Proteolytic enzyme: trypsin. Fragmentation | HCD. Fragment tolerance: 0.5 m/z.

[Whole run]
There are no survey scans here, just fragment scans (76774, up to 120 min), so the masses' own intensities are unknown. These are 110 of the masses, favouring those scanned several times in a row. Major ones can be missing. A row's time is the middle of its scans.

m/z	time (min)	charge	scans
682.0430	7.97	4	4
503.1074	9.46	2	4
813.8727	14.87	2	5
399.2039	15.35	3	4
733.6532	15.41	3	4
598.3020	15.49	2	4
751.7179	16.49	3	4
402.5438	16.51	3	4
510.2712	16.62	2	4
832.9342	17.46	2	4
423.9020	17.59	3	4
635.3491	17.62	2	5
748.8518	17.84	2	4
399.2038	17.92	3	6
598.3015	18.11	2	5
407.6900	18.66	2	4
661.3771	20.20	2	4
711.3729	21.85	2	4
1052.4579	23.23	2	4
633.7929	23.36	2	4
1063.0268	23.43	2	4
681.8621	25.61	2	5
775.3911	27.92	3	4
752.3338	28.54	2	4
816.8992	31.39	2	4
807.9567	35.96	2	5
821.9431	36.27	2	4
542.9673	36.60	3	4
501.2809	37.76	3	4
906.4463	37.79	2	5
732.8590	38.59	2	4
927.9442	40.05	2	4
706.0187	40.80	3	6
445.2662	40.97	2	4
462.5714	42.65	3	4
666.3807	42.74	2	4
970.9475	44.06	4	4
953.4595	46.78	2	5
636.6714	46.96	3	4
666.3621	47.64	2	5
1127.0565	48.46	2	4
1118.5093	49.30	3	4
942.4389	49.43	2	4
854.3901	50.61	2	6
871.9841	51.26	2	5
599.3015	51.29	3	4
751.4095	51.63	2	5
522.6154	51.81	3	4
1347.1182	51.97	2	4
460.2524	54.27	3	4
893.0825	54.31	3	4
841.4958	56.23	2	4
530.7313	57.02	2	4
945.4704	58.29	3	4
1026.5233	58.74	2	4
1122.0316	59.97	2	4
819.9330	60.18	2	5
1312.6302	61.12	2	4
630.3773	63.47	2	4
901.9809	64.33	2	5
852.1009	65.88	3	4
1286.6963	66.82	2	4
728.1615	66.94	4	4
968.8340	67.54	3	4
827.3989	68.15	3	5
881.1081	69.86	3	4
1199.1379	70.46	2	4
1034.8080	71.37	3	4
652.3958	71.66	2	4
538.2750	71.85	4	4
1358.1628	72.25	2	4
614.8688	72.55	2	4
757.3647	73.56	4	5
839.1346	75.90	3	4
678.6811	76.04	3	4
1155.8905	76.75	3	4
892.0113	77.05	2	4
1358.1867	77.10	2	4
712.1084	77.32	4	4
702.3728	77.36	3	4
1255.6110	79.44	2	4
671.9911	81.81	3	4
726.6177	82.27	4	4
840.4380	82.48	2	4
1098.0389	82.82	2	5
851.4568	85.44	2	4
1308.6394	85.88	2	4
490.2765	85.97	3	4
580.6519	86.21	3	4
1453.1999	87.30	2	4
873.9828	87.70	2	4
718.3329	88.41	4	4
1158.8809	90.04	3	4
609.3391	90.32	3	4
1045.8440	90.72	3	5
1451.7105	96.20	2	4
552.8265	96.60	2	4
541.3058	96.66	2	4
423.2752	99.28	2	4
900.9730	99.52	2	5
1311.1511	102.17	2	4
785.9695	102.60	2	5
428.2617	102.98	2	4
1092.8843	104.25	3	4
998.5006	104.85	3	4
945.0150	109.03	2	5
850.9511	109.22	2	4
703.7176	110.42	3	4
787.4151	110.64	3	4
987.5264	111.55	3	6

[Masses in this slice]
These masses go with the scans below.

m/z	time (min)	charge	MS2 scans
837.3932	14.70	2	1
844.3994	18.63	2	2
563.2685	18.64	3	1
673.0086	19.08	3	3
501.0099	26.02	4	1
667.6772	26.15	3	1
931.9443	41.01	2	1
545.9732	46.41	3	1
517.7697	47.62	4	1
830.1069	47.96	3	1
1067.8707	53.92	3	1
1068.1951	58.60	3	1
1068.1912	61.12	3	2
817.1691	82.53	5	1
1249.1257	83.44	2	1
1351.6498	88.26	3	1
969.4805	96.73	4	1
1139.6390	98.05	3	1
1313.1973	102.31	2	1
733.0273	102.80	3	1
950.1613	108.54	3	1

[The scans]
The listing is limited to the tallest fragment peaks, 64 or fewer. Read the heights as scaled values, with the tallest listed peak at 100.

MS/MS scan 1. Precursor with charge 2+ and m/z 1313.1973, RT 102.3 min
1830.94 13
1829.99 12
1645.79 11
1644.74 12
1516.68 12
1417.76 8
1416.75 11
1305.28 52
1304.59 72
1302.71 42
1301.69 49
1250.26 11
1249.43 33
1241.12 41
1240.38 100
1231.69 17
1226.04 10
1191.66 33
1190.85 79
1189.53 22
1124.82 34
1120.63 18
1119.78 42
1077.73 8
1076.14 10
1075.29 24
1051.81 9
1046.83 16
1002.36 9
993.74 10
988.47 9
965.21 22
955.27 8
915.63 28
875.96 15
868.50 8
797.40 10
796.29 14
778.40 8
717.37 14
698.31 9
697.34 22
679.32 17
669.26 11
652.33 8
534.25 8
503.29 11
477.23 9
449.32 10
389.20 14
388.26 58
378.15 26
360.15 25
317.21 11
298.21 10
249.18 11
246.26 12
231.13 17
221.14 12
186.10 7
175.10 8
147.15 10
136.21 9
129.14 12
Peptide candidates:
1. FTEVGYVGKEVDSIIRDLTDAAVK (0.99)
What each peak is: 129.14 y1-H2O, 136.21 immonium Y, 147.15 y1, 221.14 a2, 231.13 b2-H2O, 246.26 y2, 249.18 b2, 317.21 y3, 360.15 b3-H2O, 378.15 b3, 388.26 y4, 389.20 y4 isotope, 449.32 a4, 477.23 b4, 503.29 y5, 534.25 b5, 669.26 a6, 679.32 b6-H2O, 697.34 b6, 698.31 b6 isotope, 717.37 y7, 778.40 b7-H2O, 796.29 b7, 915.63 y17^2+, 955.27 b17^2+, 965.21 y18^2+, 988.47 y9, 1046.83 y19^2+, 1075.29 y20^2+, 1119.78 b20^2+, 1124.82 y21^2+, 1190.85 b22^2+, 1301.69 y12, 1302.71 y12 isotope, 1304.59 precursor-H2O^2+, 1416.75 y13, 1417.76 y13 isotope, 1644.74 y15, 1645.79 y15 isotope, 1829.99 y17, 1830.94 y17 isotope

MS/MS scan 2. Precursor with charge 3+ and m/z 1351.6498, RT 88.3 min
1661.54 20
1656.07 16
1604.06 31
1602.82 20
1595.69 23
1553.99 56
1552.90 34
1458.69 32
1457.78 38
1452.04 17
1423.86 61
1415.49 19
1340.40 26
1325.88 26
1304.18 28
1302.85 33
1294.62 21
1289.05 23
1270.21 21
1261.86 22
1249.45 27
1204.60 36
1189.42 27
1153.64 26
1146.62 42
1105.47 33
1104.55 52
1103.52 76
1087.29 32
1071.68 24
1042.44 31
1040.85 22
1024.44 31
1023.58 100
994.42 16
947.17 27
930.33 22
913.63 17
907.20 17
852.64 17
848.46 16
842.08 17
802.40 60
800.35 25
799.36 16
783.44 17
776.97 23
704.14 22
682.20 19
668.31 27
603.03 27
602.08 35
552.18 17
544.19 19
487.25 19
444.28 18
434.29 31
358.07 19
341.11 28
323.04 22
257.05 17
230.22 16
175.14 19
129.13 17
Peptide candidates:
1. QTQFGGLNTPYPGGLN[Deamidated]TPYPGGMTPGLMTPGTGELDMRK (0.75)
2. none of these (0.25)
What each peak is: 129.13 y1-H2O, 230.22 b2, 341.11 b3-NH3, 358.07 b3, 434.29 y3, 487.25 b4-H2O, 544.19 b5-H2O, 552.18 y10^2+, 668.31 y12^2+, 848.46 y7, 852.64 y16^2+, 930.33 b9-NH3, 1023.58 y20^2+, 1103.52 y10, 1104.55 y10 isotope, 1153.64 y22^2+, 1189.42 b11-H2O, 1204.60 y11, 1261.86 y24^2+, 1302.85 b26^2+, 1423.86 y28^2+, 1552.90 b31^2+, 1553.99 y30^2+, 1602.82 y15, 1604.06 y31^2+, 1661.54 y32^2+

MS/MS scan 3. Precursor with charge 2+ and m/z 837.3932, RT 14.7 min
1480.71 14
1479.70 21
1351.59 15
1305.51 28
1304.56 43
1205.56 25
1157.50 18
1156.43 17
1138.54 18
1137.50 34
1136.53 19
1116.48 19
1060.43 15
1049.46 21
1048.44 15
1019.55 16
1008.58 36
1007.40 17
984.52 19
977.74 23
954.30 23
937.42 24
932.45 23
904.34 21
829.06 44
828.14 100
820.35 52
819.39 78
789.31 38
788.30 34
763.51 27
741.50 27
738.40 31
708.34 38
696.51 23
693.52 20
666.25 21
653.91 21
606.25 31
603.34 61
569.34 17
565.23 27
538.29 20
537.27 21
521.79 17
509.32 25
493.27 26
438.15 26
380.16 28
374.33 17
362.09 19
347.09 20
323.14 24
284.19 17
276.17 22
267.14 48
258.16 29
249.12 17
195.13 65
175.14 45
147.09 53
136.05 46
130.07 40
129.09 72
Peptide candidates:
1. GHQDVEAAQAEYVEK (0.99)
What each peak is: 129.09 y1-H2O, 136.05 immonium Y, 147.09 y1, 195.13 b2, 258.16 y2-H2O, 276.17 y2, 323.14 b3, 438.15 b4, 509.32 a5, 537.27 b5, 569.34 y10^2+, 666.25 b6, 738.40 y6, 828.14 precursor-H2O^2+, 937.42 y8, 1007.40 b10, 1008.58 y9, 1136.53 b11, 1137.50 y10, 1138.54 y10 isotope, 1351.59 y12, 1479.70 y13, 1480.71 y13 isotope

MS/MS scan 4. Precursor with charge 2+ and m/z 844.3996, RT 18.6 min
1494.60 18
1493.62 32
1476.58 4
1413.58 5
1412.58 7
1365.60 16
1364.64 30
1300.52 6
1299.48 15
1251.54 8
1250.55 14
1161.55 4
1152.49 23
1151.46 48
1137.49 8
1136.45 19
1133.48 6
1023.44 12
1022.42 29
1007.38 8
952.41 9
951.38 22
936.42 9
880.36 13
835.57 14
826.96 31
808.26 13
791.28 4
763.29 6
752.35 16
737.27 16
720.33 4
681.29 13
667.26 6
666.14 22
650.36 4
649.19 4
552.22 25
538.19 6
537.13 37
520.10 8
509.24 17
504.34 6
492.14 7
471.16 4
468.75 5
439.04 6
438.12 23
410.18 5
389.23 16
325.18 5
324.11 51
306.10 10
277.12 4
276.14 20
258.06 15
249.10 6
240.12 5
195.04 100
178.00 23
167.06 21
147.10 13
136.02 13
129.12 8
Peptide candidates: no confident match

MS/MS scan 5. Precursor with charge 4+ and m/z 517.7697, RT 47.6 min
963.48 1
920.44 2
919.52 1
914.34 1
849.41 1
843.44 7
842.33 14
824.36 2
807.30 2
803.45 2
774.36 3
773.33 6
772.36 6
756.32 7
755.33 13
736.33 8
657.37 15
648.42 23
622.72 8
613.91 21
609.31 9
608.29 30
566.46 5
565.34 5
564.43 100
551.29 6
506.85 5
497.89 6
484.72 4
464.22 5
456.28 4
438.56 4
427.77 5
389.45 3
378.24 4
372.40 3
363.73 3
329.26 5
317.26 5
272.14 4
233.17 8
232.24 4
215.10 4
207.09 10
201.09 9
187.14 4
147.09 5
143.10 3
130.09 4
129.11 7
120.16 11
Peptide candidates:
1. GRN[Deamidated]RGLAQGTDVSFGSFGLK (0.75)
2. GR[Deamidated]NRGLAQGTDVSFGSFGLK (0.05)
3. none of these (0.20)
These differ only in where the modification sits.
What each peak is for the leading candidate: 120.16 immonium F, 129.11 y1-H2O, 147.09 y1, 317.26 y3, 329.26 b3, 363.73 b7^2+, 378.24 y7^2+, 427.77 b8^2+, 456.28 b9^2+, 464.22 y4, 551.29 y5, 564.43 b11^2+, 608.29 y6, 609.31 y6 isotope, 613.91 b12^2+, 648.42 b13-H2O^2+, 657.37 b13^2+, 755.33 y7, 756.32 y7 isotope, 824.36 y8-H2O, 842.33 y8, 843.44 y8 isotope

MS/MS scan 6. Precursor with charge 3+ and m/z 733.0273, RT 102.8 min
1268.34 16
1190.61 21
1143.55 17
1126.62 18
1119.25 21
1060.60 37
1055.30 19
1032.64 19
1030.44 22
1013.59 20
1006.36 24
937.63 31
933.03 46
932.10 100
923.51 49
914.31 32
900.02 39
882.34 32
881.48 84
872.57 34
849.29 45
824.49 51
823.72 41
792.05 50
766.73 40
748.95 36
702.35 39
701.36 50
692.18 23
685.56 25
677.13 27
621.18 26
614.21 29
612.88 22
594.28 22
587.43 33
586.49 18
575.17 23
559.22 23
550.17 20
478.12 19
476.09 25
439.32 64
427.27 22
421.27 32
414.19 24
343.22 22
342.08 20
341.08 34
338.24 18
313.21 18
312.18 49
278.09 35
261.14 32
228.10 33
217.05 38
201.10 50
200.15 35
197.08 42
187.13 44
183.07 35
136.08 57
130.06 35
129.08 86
Peptide candidates: not identified

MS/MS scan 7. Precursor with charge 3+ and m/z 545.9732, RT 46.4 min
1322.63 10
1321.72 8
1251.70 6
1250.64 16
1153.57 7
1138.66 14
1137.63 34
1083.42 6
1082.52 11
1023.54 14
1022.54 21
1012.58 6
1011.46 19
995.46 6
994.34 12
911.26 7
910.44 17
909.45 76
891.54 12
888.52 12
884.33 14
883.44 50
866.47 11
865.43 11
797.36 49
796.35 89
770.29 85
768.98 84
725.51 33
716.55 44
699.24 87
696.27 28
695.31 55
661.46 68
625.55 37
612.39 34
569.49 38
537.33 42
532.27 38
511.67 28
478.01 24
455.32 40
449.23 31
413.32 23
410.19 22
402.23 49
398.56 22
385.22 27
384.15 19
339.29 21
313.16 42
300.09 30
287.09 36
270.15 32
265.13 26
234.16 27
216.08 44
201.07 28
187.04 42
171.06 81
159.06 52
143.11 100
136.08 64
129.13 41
Peptide candidates: no confident match

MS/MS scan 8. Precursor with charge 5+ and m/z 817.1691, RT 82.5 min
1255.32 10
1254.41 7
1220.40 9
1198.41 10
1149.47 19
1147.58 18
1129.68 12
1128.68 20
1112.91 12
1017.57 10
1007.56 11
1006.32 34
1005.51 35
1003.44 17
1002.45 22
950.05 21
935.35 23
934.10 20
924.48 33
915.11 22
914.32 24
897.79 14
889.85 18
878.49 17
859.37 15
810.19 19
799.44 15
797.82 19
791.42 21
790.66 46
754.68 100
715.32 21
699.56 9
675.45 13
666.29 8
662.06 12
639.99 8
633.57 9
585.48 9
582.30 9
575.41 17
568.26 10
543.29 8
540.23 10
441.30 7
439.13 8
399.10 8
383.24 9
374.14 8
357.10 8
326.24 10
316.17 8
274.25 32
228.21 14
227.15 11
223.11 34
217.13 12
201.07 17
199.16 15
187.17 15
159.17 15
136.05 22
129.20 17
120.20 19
Peptide candidates:
1. NDPQFNRQFHHGDGQSFNAEDFDDIFSSIFGQHAR isolated at M+1 (0.80)
2. N[Deamidated]DPQFNRQFHHGDGQSFNAEDFDDIFSSIFGQHAR (0.05)
3. none of these (0.15)
A deamidated peptide is hard to tell from a heavier isotope of the unmodified one.
What each peak is for the leading candidate: 120.20 immonium F, 228.21 b4^2+ or y2-H2O, 383.24 y3, 568.26 y5, 575.41 y10^2+, 715.32 y6, 889.85 b15^2+, 1002.45 y9, 1003.44 y9 isotope, 1147.58 b9, 1149.47 y10

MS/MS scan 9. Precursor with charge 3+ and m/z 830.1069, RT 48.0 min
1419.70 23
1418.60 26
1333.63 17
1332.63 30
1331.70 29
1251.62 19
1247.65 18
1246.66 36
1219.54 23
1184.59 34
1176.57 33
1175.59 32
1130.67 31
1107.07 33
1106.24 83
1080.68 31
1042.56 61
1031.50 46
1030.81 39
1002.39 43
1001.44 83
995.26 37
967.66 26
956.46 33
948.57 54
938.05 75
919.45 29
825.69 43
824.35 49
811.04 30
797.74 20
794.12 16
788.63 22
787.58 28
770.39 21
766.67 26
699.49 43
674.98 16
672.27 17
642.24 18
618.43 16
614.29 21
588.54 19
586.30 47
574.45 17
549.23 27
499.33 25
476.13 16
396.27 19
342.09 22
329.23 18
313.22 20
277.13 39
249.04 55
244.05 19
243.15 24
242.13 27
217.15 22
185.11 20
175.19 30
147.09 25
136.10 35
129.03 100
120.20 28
Peptide candidates:
1. KTVVADGVGQ[Deamidated]GYKEVQEISPNLR (0.90)
What each peak is: 136.10 immonium Y, 175.19 y1, 329.23 b3, 499.33 b5 or y4, 586.30 y5, 614.29 b6, 699.49 y6, 770.39 b8, 787.58 y22^3+, 824.35 precursor-H2O^3+, 938.05 y17^2+, 956.46 y8 or b10, 995.26 y18^2+ or b19^2+, 1031.50 y19^2+, 1080.68 y20^2+, 1176.57 b12, 1184.59 y10

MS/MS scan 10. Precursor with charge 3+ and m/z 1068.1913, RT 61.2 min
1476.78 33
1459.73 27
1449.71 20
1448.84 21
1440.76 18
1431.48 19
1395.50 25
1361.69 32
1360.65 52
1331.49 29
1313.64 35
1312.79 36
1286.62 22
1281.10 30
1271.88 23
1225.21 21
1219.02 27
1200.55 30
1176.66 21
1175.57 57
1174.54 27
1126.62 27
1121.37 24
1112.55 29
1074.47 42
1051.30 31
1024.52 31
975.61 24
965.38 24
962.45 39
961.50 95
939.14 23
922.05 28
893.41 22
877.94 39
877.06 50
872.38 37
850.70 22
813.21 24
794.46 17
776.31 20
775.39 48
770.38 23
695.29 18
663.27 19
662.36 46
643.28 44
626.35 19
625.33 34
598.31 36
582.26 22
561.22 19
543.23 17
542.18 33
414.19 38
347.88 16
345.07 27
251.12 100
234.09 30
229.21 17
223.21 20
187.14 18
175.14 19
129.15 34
Peptide candidates:
1. LHYQTPN[Deamidated]KSEQEGTEVGQTLWLTTDVAR (0.75)
2. LHYQTPNKSEQ[Deamidated]EGTEVGQTLWLTTDVAR (0.15)
These differ only in where the modification sits.
What each peak is for the leading candidate: 175.14 y1, 223.21 a2, 251.12 b2, 345.07 y3, 414.19 b3, 542.18 b4, 561.22 y5, 582.26 b15^3+, 643.28 b5, 662.36 y6, 663.27 y6 isotope, 775.39 y7, 776.31 y7 isotope, 872.38 b15^2+, 922.05 b16^2+, 961.50 y8, 962.45 y8 isotope, 965.38 b8-H2O, 1074.47 y9, 1112.55 b20-H2O^2+, 1121.37 b20^2+, 1174.54 y21^2+, 1175.57 y10, 1176.66 y10 isotope, 1281.10 y23^2+, 1286.62 y11-NH3, 1312.79 b23-H2O^2+, 1331.49 y24^2+, 1360.65 y12, 1361.69 y12 isotope, 1395.50 y25^2+, 1459.73 y13, 1476.78 y26^2+

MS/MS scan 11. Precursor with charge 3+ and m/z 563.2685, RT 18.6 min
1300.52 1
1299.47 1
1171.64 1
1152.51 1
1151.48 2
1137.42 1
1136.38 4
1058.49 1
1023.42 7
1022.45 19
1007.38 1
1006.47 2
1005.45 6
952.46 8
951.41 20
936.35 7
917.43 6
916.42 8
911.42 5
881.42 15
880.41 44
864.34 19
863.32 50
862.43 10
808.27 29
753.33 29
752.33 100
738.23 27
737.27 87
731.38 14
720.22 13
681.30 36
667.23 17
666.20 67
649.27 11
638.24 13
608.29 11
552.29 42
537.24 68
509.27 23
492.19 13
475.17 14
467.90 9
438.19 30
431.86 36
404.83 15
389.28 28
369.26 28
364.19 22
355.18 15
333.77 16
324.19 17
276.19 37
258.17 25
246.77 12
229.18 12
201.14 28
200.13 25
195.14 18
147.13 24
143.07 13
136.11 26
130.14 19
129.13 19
Peptide candidates: unidentified

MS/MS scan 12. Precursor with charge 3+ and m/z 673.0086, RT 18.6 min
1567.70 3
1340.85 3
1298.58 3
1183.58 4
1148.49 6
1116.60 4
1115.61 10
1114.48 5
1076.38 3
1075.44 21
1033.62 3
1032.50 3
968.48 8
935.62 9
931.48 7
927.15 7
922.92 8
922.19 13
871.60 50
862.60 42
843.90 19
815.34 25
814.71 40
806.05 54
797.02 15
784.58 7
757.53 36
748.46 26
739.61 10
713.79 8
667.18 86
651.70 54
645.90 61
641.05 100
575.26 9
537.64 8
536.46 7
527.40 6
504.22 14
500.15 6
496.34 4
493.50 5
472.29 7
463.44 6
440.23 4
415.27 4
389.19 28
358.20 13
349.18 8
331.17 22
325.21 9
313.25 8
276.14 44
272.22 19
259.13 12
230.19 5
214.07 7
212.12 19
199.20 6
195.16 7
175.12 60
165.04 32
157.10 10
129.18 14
Peptide candidates:
1. M[Oxidation]QIDSKPEELDRLDRR (0.99)
What each peak is: 157.10 y1-H2O, 175.12 y1, 259.13 b2-NH3, 276.14 b2, 313.25 y2-H2O, 331.17 y2, 358.20 y5^2+ or y8^3+, 389.19 b3, 472.29 y7^2+, 504.22 b4, 641.05 y10-H2O^2+, 651.70 b11^2+, 667.18 precursor-H2O^3+, 713.79 y11^2+, 748.46 y12-H2O^2+, 757.53 y12^2+, 806.05 y13-H2O^2+, 814.71 y13^2+, 843.90 b14^2+, 862.60 y14-H2O^2+, 871.60 y14^2+, 922.19 b15^2+, 935.62 y15^2+, 1183.58 y9-H2O, 1298.58 y10

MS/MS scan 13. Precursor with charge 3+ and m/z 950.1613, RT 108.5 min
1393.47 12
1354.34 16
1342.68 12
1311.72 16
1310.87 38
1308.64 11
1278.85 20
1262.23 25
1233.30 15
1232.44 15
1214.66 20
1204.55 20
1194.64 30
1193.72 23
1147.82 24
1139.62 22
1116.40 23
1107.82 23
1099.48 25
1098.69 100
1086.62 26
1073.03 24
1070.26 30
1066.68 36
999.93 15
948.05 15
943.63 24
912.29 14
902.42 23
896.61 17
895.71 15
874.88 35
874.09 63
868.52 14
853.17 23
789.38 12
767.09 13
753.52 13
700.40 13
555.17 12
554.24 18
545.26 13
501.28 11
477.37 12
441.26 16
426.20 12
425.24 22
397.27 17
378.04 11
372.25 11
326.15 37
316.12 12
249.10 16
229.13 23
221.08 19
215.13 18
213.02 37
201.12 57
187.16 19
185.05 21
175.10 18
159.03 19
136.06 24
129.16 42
Peptide candidates:
1. DLPDLVYM[Oxidation]TEAEKIQAIIEDIKER (0.99)
What each peak is: 136.06 immonium Y, 175.10 y1, 201.12 a2, 229.13 b2, 326.15 b3, 441.26 b4, 545.26 y4, 554.24 b5, 789.38 y6, 874.09 y22^3+, 902.42 y7, 943.63 y16^2+, 1086.62 y9, 1098.69 y18^2+, 1204.55 y20^2+, 1214.66 y10, 1262.23 y21^2+, 1310.87 y22^2+

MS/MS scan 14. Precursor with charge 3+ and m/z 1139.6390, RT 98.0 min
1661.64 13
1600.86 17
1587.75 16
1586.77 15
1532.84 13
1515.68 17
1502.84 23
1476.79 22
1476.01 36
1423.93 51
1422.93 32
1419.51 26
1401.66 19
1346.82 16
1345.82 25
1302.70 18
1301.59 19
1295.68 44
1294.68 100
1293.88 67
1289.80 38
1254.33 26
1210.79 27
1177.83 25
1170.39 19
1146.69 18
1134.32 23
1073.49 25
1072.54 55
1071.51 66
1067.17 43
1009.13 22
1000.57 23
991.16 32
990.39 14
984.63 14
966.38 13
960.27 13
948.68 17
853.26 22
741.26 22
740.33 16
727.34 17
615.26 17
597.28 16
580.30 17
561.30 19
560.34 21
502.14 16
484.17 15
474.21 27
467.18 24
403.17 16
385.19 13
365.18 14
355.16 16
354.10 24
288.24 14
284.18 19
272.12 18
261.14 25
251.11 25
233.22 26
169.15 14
Peptide candidates:
1. TDHILFIASGAFQIAKPSDLIPELQGRLPIR (0.90)
What each peak is: 288.24 y2, 354.10 b3, 385.19 y3, 467.18 b4, 580.30 b5, 727.34 b6, 984.63 y27^3+, 1345.82 y25^2+, 1401.66 b13, 1419.51 y26^2+, 1476.01 y27^2+, 1502.84 y13-NH3, 1532.84 y28^2+, 1600.86 y29^2+

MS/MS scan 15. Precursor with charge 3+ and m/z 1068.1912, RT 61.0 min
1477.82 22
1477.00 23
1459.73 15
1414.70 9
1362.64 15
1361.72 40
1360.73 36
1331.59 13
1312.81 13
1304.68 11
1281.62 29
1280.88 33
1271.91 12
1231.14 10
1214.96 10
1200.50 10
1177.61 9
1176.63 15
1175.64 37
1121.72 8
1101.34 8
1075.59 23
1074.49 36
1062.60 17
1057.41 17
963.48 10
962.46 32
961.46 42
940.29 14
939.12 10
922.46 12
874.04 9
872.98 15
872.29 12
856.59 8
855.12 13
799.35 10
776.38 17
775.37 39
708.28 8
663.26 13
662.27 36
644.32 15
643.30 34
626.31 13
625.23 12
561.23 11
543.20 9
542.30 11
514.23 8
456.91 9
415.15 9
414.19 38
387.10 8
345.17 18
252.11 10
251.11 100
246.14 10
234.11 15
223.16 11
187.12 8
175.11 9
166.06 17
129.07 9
Peptide candidates:
1. LHYQTPN[Deamidated]KSEQEGTEVGQTLWLTTDVAR (0.80)
2. LHYQTPNKSEQ[Deamidated]EGTEVGQTLWLTTDVAR (0.10)
These differ only in where the modification sits.
What each peak is for the leading candidate: 175.11 y1, 223.16 a2, 246.14 y2, 251.11 b2, 345.17 y3, 414.19 b3, 415.15 b3 isotope, 514.23 a4, 542.30 b4, 561.23 y5, 625.23 b5-H2O, 626.31 b5-NH3, 643.30 b5, 662.27 y6, 663.26 y6 isotope, 775.37 y7, 776.38 y7 isotope, 799.35 b14-NH3^2+ or b14-H2O^2+, 872.29 b15^2+, 961.46 y8, 962.46 y8 isotope, 1074.49 y9, 1075.59 y9 isotope, 1121.72 b20^2+, 1175.64 y10, 1176.63 y10 isotope, 1214.96 b21^2+, 1280.88 y23^2+, 1312.81 b23-H2O^2+, 1331.59 y24^2+, 1360.73 y12, 1459.73 y13, 1477.00 y26^2+

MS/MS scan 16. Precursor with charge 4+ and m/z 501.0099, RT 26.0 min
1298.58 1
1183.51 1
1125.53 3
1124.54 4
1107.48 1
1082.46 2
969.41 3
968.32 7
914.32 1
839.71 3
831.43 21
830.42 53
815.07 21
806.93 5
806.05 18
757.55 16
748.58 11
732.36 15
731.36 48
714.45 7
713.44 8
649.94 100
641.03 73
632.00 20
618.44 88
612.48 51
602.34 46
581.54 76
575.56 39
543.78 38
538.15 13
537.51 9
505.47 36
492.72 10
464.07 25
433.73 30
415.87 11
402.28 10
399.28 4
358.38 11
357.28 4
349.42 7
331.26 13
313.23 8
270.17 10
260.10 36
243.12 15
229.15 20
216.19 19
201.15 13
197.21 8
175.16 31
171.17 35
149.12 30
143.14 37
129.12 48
Compared with scan 12, this peptide measures about 15.99 Da lighter. The peaks in common include that scan's y1, y2, y10, y12^2+ and y13^2+. Moved by the same mass: that scan's b2 to 260.10.
Peptide candidates:
1. MQIDSKPEELDRLDRR (0.99)
What each peak is: 175.16 y1, 243.12 b2-NH3, 260.10 b2, 313.23 y2-H2O, 331.26 y2, 358.38 y5^2+ or y8^3+, 415.87 y6^2+, 433.73 y10^3+, 505.47 y12^3+, 543.78 y13^3+, 581.54 y14^3+, 649.94 y10^2+, 748.58 y12-H2O^2+, 757.55 y12^2+, 806.05 y13-H2O^2+, 815.07 y13^2+, 830.42 y6, 831.43 y6 isotope, 1298.58 y10

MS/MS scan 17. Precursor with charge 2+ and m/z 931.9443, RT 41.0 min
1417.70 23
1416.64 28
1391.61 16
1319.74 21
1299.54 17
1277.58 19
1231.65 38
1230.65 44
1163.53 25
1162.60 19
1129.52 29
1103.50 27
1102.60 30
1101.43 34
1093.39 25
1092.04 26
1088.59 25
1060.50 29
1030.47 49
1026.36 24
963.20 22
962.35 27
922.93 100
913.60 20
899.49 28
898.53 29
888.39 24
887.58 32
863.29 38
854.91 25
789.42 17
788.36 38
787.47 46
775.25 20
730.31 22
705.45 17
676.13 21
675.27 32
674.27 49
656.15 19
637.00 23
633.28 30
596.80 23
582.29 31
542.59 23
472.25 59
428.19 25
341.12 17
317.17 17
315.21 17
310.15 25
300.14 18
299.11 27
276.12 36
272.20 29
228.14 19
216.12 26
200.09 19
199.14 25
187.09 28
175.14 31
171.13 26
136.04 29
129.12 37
Peptide candidates:
1. HN[Deamidated]GHWTVELNSDSIPR (0.95)
What each peak is: 175.14 y1, 272.20 y2, 310.15 b3, 472.25 y4, 633.28 b5, 674.27 y6, 863.29 y15^2+, 922.93 precursor-H2O^2+, 962.35 b8, 1030.47 y9, 1129.52 y10, 1230.65 y11, 1231.65 y11 isotope, 1391.61 b12, 1416.64 y12, 1417.70 y12 isotope

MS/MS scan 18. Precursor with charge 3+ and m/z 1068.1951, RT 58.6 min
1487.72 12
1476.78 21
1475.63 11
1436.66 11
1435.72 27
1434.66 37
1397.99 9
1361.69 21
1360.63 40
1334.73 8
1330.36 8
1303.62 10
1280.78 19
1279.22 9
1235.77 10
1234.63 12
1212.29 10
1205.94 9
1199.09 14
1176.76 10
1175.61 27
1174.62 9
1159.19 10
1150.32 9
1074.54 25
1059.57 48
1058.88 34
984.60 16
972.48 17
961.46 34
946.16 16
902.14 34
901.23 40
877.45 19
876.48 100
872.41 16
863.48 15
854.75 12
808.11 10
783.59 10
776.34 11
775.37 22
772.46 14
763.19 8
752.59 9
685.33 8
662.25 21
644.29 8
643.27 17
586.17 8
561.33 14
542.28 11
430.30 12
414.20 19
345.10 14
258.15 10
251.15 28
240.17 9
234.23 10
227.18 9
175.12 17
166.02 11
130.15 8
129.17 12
Peptide candidates:
1. LHYQTPN[Deamidated]KSEQEGTEVGQTLWLTTDVAR (0.65)
2. LHYQTPNKSEQ[Deamidated]EGTEVGQTLWLTTDVAR (0.20)
These differ only in where the modification sits.
What each peak is for the leading candidate: 175.12 y1, 251.15 b2, 345.10 y3, 414.20 b3, 542.28 b4, 561.33 y5, 643.27 b5, 662.25 y6, 775.37 y7, 776.34 y7 isotope, 783.59 y21^3+, 808.11 b14^2+, 863.48 b15-H2O^2+, 872.41 b15^2+, 961.46 y8, 1074.54 y9, 1174.62 y21^2+, 1175.61 y10, 1176.76 y10 isotope, 1280.78 y23^2+, 1303.62 y11, 1360.63 y12, 1361.69 y12 isotope, 1476.78 y26^2+

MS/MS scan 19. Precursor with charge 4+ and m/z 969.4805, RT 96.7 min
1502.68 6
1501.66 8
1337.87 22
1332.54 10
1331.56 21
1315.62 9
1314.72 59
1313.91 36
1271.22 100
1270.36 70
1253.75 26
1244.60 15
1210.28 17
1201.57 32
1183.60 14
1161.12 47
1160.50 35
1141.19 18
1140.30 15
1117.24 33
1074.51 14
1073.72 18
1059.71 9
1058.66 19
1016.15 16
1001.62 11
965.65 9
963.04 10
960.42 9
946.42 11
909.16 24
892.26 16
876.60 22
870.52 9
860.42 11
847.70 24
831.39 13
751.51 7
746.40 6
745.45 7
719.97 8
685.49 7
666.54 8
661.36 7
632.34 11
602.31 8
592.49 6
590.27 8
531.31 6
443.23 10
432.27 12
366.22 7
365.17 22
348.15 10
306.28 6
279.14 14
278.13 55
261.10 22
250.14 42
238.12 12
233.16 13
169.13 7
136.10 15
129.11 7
Peptide candidates:
1. LDLEEKEGSLSPASVSSDTLSDLGISGLQDGLAFHMR (0.99)
What each peak is: 306.28 y2, 365.17 b6^2+, 443.23 y3, 590.27 y4, 661.36 y5, 666.54 y12^2+, 685.49 b13^2+, 751.51 y14^2+, 831.39 y7, 892.26 y26^3+, 909.16 y17^2+, 946.42 y8, 965.65 y18^2+, 1001.62 b9, 1016.15 y19^2+, 1073.72 y20^2+ or b21^2+, 1117.24 y21^2+, 1160.50 y22^2+, 1183.60 b11-H2O, 1201.57 b11, 1210.28 y23^2+, 1244.60 y11, 1253.75 y24^2+, 1331.56 y12, 1332.54 y12 isotope, 1337.87 y26^2+, 1501.66 y14, 1502.68 y14 isotope

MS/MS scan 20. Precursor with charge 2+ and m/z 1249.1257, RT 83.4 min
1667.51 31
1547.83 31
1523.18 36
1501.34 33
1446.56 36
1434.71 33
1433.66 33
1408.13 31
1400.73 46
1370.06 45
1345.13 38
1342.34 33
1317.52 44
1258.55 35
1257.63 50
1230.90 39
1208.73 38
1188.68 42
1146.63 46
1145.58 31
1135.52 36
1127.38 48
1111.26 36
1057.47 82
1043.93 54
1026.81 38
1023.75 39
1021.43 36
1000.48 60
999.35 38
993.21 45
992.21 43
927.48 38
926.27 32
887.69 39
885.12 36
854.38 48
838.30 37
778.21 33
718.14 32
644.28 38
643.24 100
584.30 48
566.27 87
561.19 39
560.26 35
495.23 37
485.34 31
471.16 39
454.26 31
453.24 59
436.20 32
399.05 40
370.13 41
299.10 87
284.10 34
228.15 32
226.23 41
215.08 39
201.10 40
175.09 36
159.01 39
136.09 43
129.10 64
Peptide candidates:
1. NALATIAQAQEESLGDNKPADDLL (0.99)
What each peak is: 299.10 b3, 370.13 b4, 453.24 b5-H2O, 471.16 b5, 566.27 b6-H2O, 584.30 b6, 643.24 y6, 644.28 y6 isotope, 854.38 b9, 1000.48 y9, 1057.47 y10, 1257.63 y12, 1258.55 y12 isotope

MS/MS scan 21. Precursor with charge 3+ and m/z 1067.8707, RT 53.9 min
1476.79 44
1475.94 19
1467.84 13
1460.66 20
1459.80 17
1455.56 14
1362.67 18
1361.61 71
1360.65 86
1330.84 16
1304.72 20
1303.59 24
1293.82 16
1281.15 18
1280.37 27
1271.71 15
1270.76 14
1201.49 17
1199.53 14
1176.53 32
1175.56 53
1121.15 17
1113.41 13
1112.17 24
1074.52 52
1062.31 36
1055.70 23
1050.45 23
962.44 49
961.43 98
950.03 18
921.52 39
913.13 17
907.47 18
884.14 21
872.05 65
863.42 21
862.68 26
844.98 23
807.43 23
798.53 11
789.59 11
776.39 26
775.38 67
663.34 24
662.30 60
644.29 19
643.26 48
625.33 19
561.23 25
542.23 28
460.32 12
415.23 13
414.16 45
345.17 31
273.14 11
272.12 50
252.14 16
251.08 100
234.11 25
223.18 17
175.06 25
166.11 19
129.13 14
Peptide candidates:
1. LHYQTPNKSEQEGTEVGQTLWLTTDVAR (0.99)
What each peak is: 175.06 y1, 223.18 a2, 251.08 b2, 272.12 b4^2+, 345.17 y3, 414.16 b3, 415.23 b3 isotope, 460.32 y4, 542.23 b4, 561.23 y5, 625.33 b5-H2O, 643.26 b5, 662.30 y6, 663.34 y6 isotope, 775.38 y7, 776.39 y7 isotope, 798.53 b14-H2O^2+, 807.43 b14^2+, 872.05 b15^2+, 921.52 b16^2+, 950.03 b17^2+, 961.43 y8, 962.44 y8 isotope, 1074.52 y9, 1112.17 b20-H2O^2+, 1121.15 b20^2+, 1175.56 y10, 1176.53 y10 isotope, 1270.76 b22^2+, 1280.37 y23^2+, 1303.59 y11, 1304.72 y11 isotope, 1330.84 y24^2+, 1360.65 y12, 1361.61 y12 isotope, 1455.56 b12, 1459.80 y13

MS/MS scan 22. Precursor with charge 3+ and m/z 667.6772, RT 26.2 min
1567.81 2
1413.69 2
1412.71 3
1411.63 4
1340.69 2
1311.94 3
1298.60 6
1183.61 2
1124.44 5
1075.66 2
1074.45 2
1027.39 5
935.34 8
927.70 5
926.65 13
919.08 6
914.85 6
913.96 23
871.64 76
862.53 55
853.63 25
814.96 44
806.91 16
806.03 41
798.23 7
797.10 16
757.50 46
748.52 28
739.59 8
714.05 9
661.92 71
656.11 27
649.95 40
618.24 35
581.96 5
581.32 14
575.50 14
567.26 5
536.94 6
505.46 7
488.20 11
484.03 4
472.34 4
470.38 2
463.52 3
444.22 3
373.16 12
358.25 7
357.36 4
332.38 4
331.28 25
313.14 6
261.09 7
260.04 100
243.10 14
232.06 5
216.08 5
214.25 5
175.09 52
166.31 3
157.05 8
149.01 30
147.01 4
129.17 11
The same neutral mass as scan 16, in a different charge state and at about the same time. Recurring here: scan 16's b2, y1, y2, y10, y10^2+, y12^2+, y13^2+ and y14^3+.
Peptide candidates:
1. MQIDSKPEELDRLDRR (0.99)
What each peak is: 157.05 y1-H2O, 166.31 y2^2+, 175.09 y1, 232.06 a2, 243.10 b2-NH3, 260.04 b2, 313.14 y2-H2O, 331.28 y2, 373.16 b3, 472.34 y7^2+, 488.20 b4, 536.94 y8^2+, 575.50 y14-H2O^3+, 581.32 y14^3+, 649.95 y10^2+, 661.92 precursor-H2O^3+, 714.05 y11^2+, 748.52 y12-H2O^2+, 757.50 y12^2+, 806.03 y13-H2O^2+, 814.96 y13^2+, 862.53 y14-H2O^2+, 871.64 y14^2+, 913.96 b15^2+, 926.65 y15-H2O^2+ or y7-NH3, 935.34 y15^2+, 1183.61 y9-H2O, 1298.60 y10

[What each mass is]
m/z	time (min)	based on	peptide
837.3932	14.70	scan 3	GHQDVEAAQAEYVEK
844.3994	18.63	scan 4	unlabelled
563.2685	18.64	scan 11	unlabelled
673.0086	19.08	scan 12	M[Oxidation]QIDSKPEELDRLDRR
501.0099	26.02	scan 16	MQIDSKPEELDRLDRR
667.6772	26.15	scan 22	MQIDSKPEELDRLDRR
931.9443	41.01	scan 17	HN[Deamidated]GHWTVELNSDSIPR
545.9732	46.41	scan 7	unlabelled
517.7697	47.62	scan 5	GRN[Deamidated]RGLAQGTDVSFGSFGLK (site uncertain)
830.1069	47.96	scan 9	KTVVADGVGQ[Deamidated]GYKEVQEISPNLR
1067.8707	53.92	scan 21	LHYQTPNKSEQEGTEVGQTLWLTTDVAR
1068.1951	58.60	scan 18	LHYQTPN[Deamidated]KSEQEGTEVGQTLWLTTDVAR (site uncertain)
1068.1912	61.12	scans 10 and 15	LHYQTPN[Deamidated]KSEQEGTEVGQTLWLTTDVAR (site uncertain)
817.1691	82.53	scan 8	NDPQFNRQFHHGDGQSFNAEDFDDIFSSIFGQHAR isolated at M+1 (uncertain)
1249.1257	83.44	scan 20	NALATIAQAQEESLGDNKPADDLL
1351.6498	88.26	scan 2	QTQFGGLNTPYPGGLN[Deamidated]TPYPGGMTPGLMTPGTGELDMRK (uncertain)
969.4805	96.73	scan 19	LDLEEKEGSLSPASVSSDTLSDLGISGLQDGLAFHMR
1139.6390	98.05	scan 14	TDHILFIASGAFQIAKPSDLIPELQGRLPIR
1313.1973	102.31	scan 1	FTEVGYVGKEVDSIIRDLTDAAVK
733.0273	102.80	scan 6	unlabelled
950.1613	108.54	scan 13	DLPDLVYM[Oxidation]TEAEKIQAIIEDIKER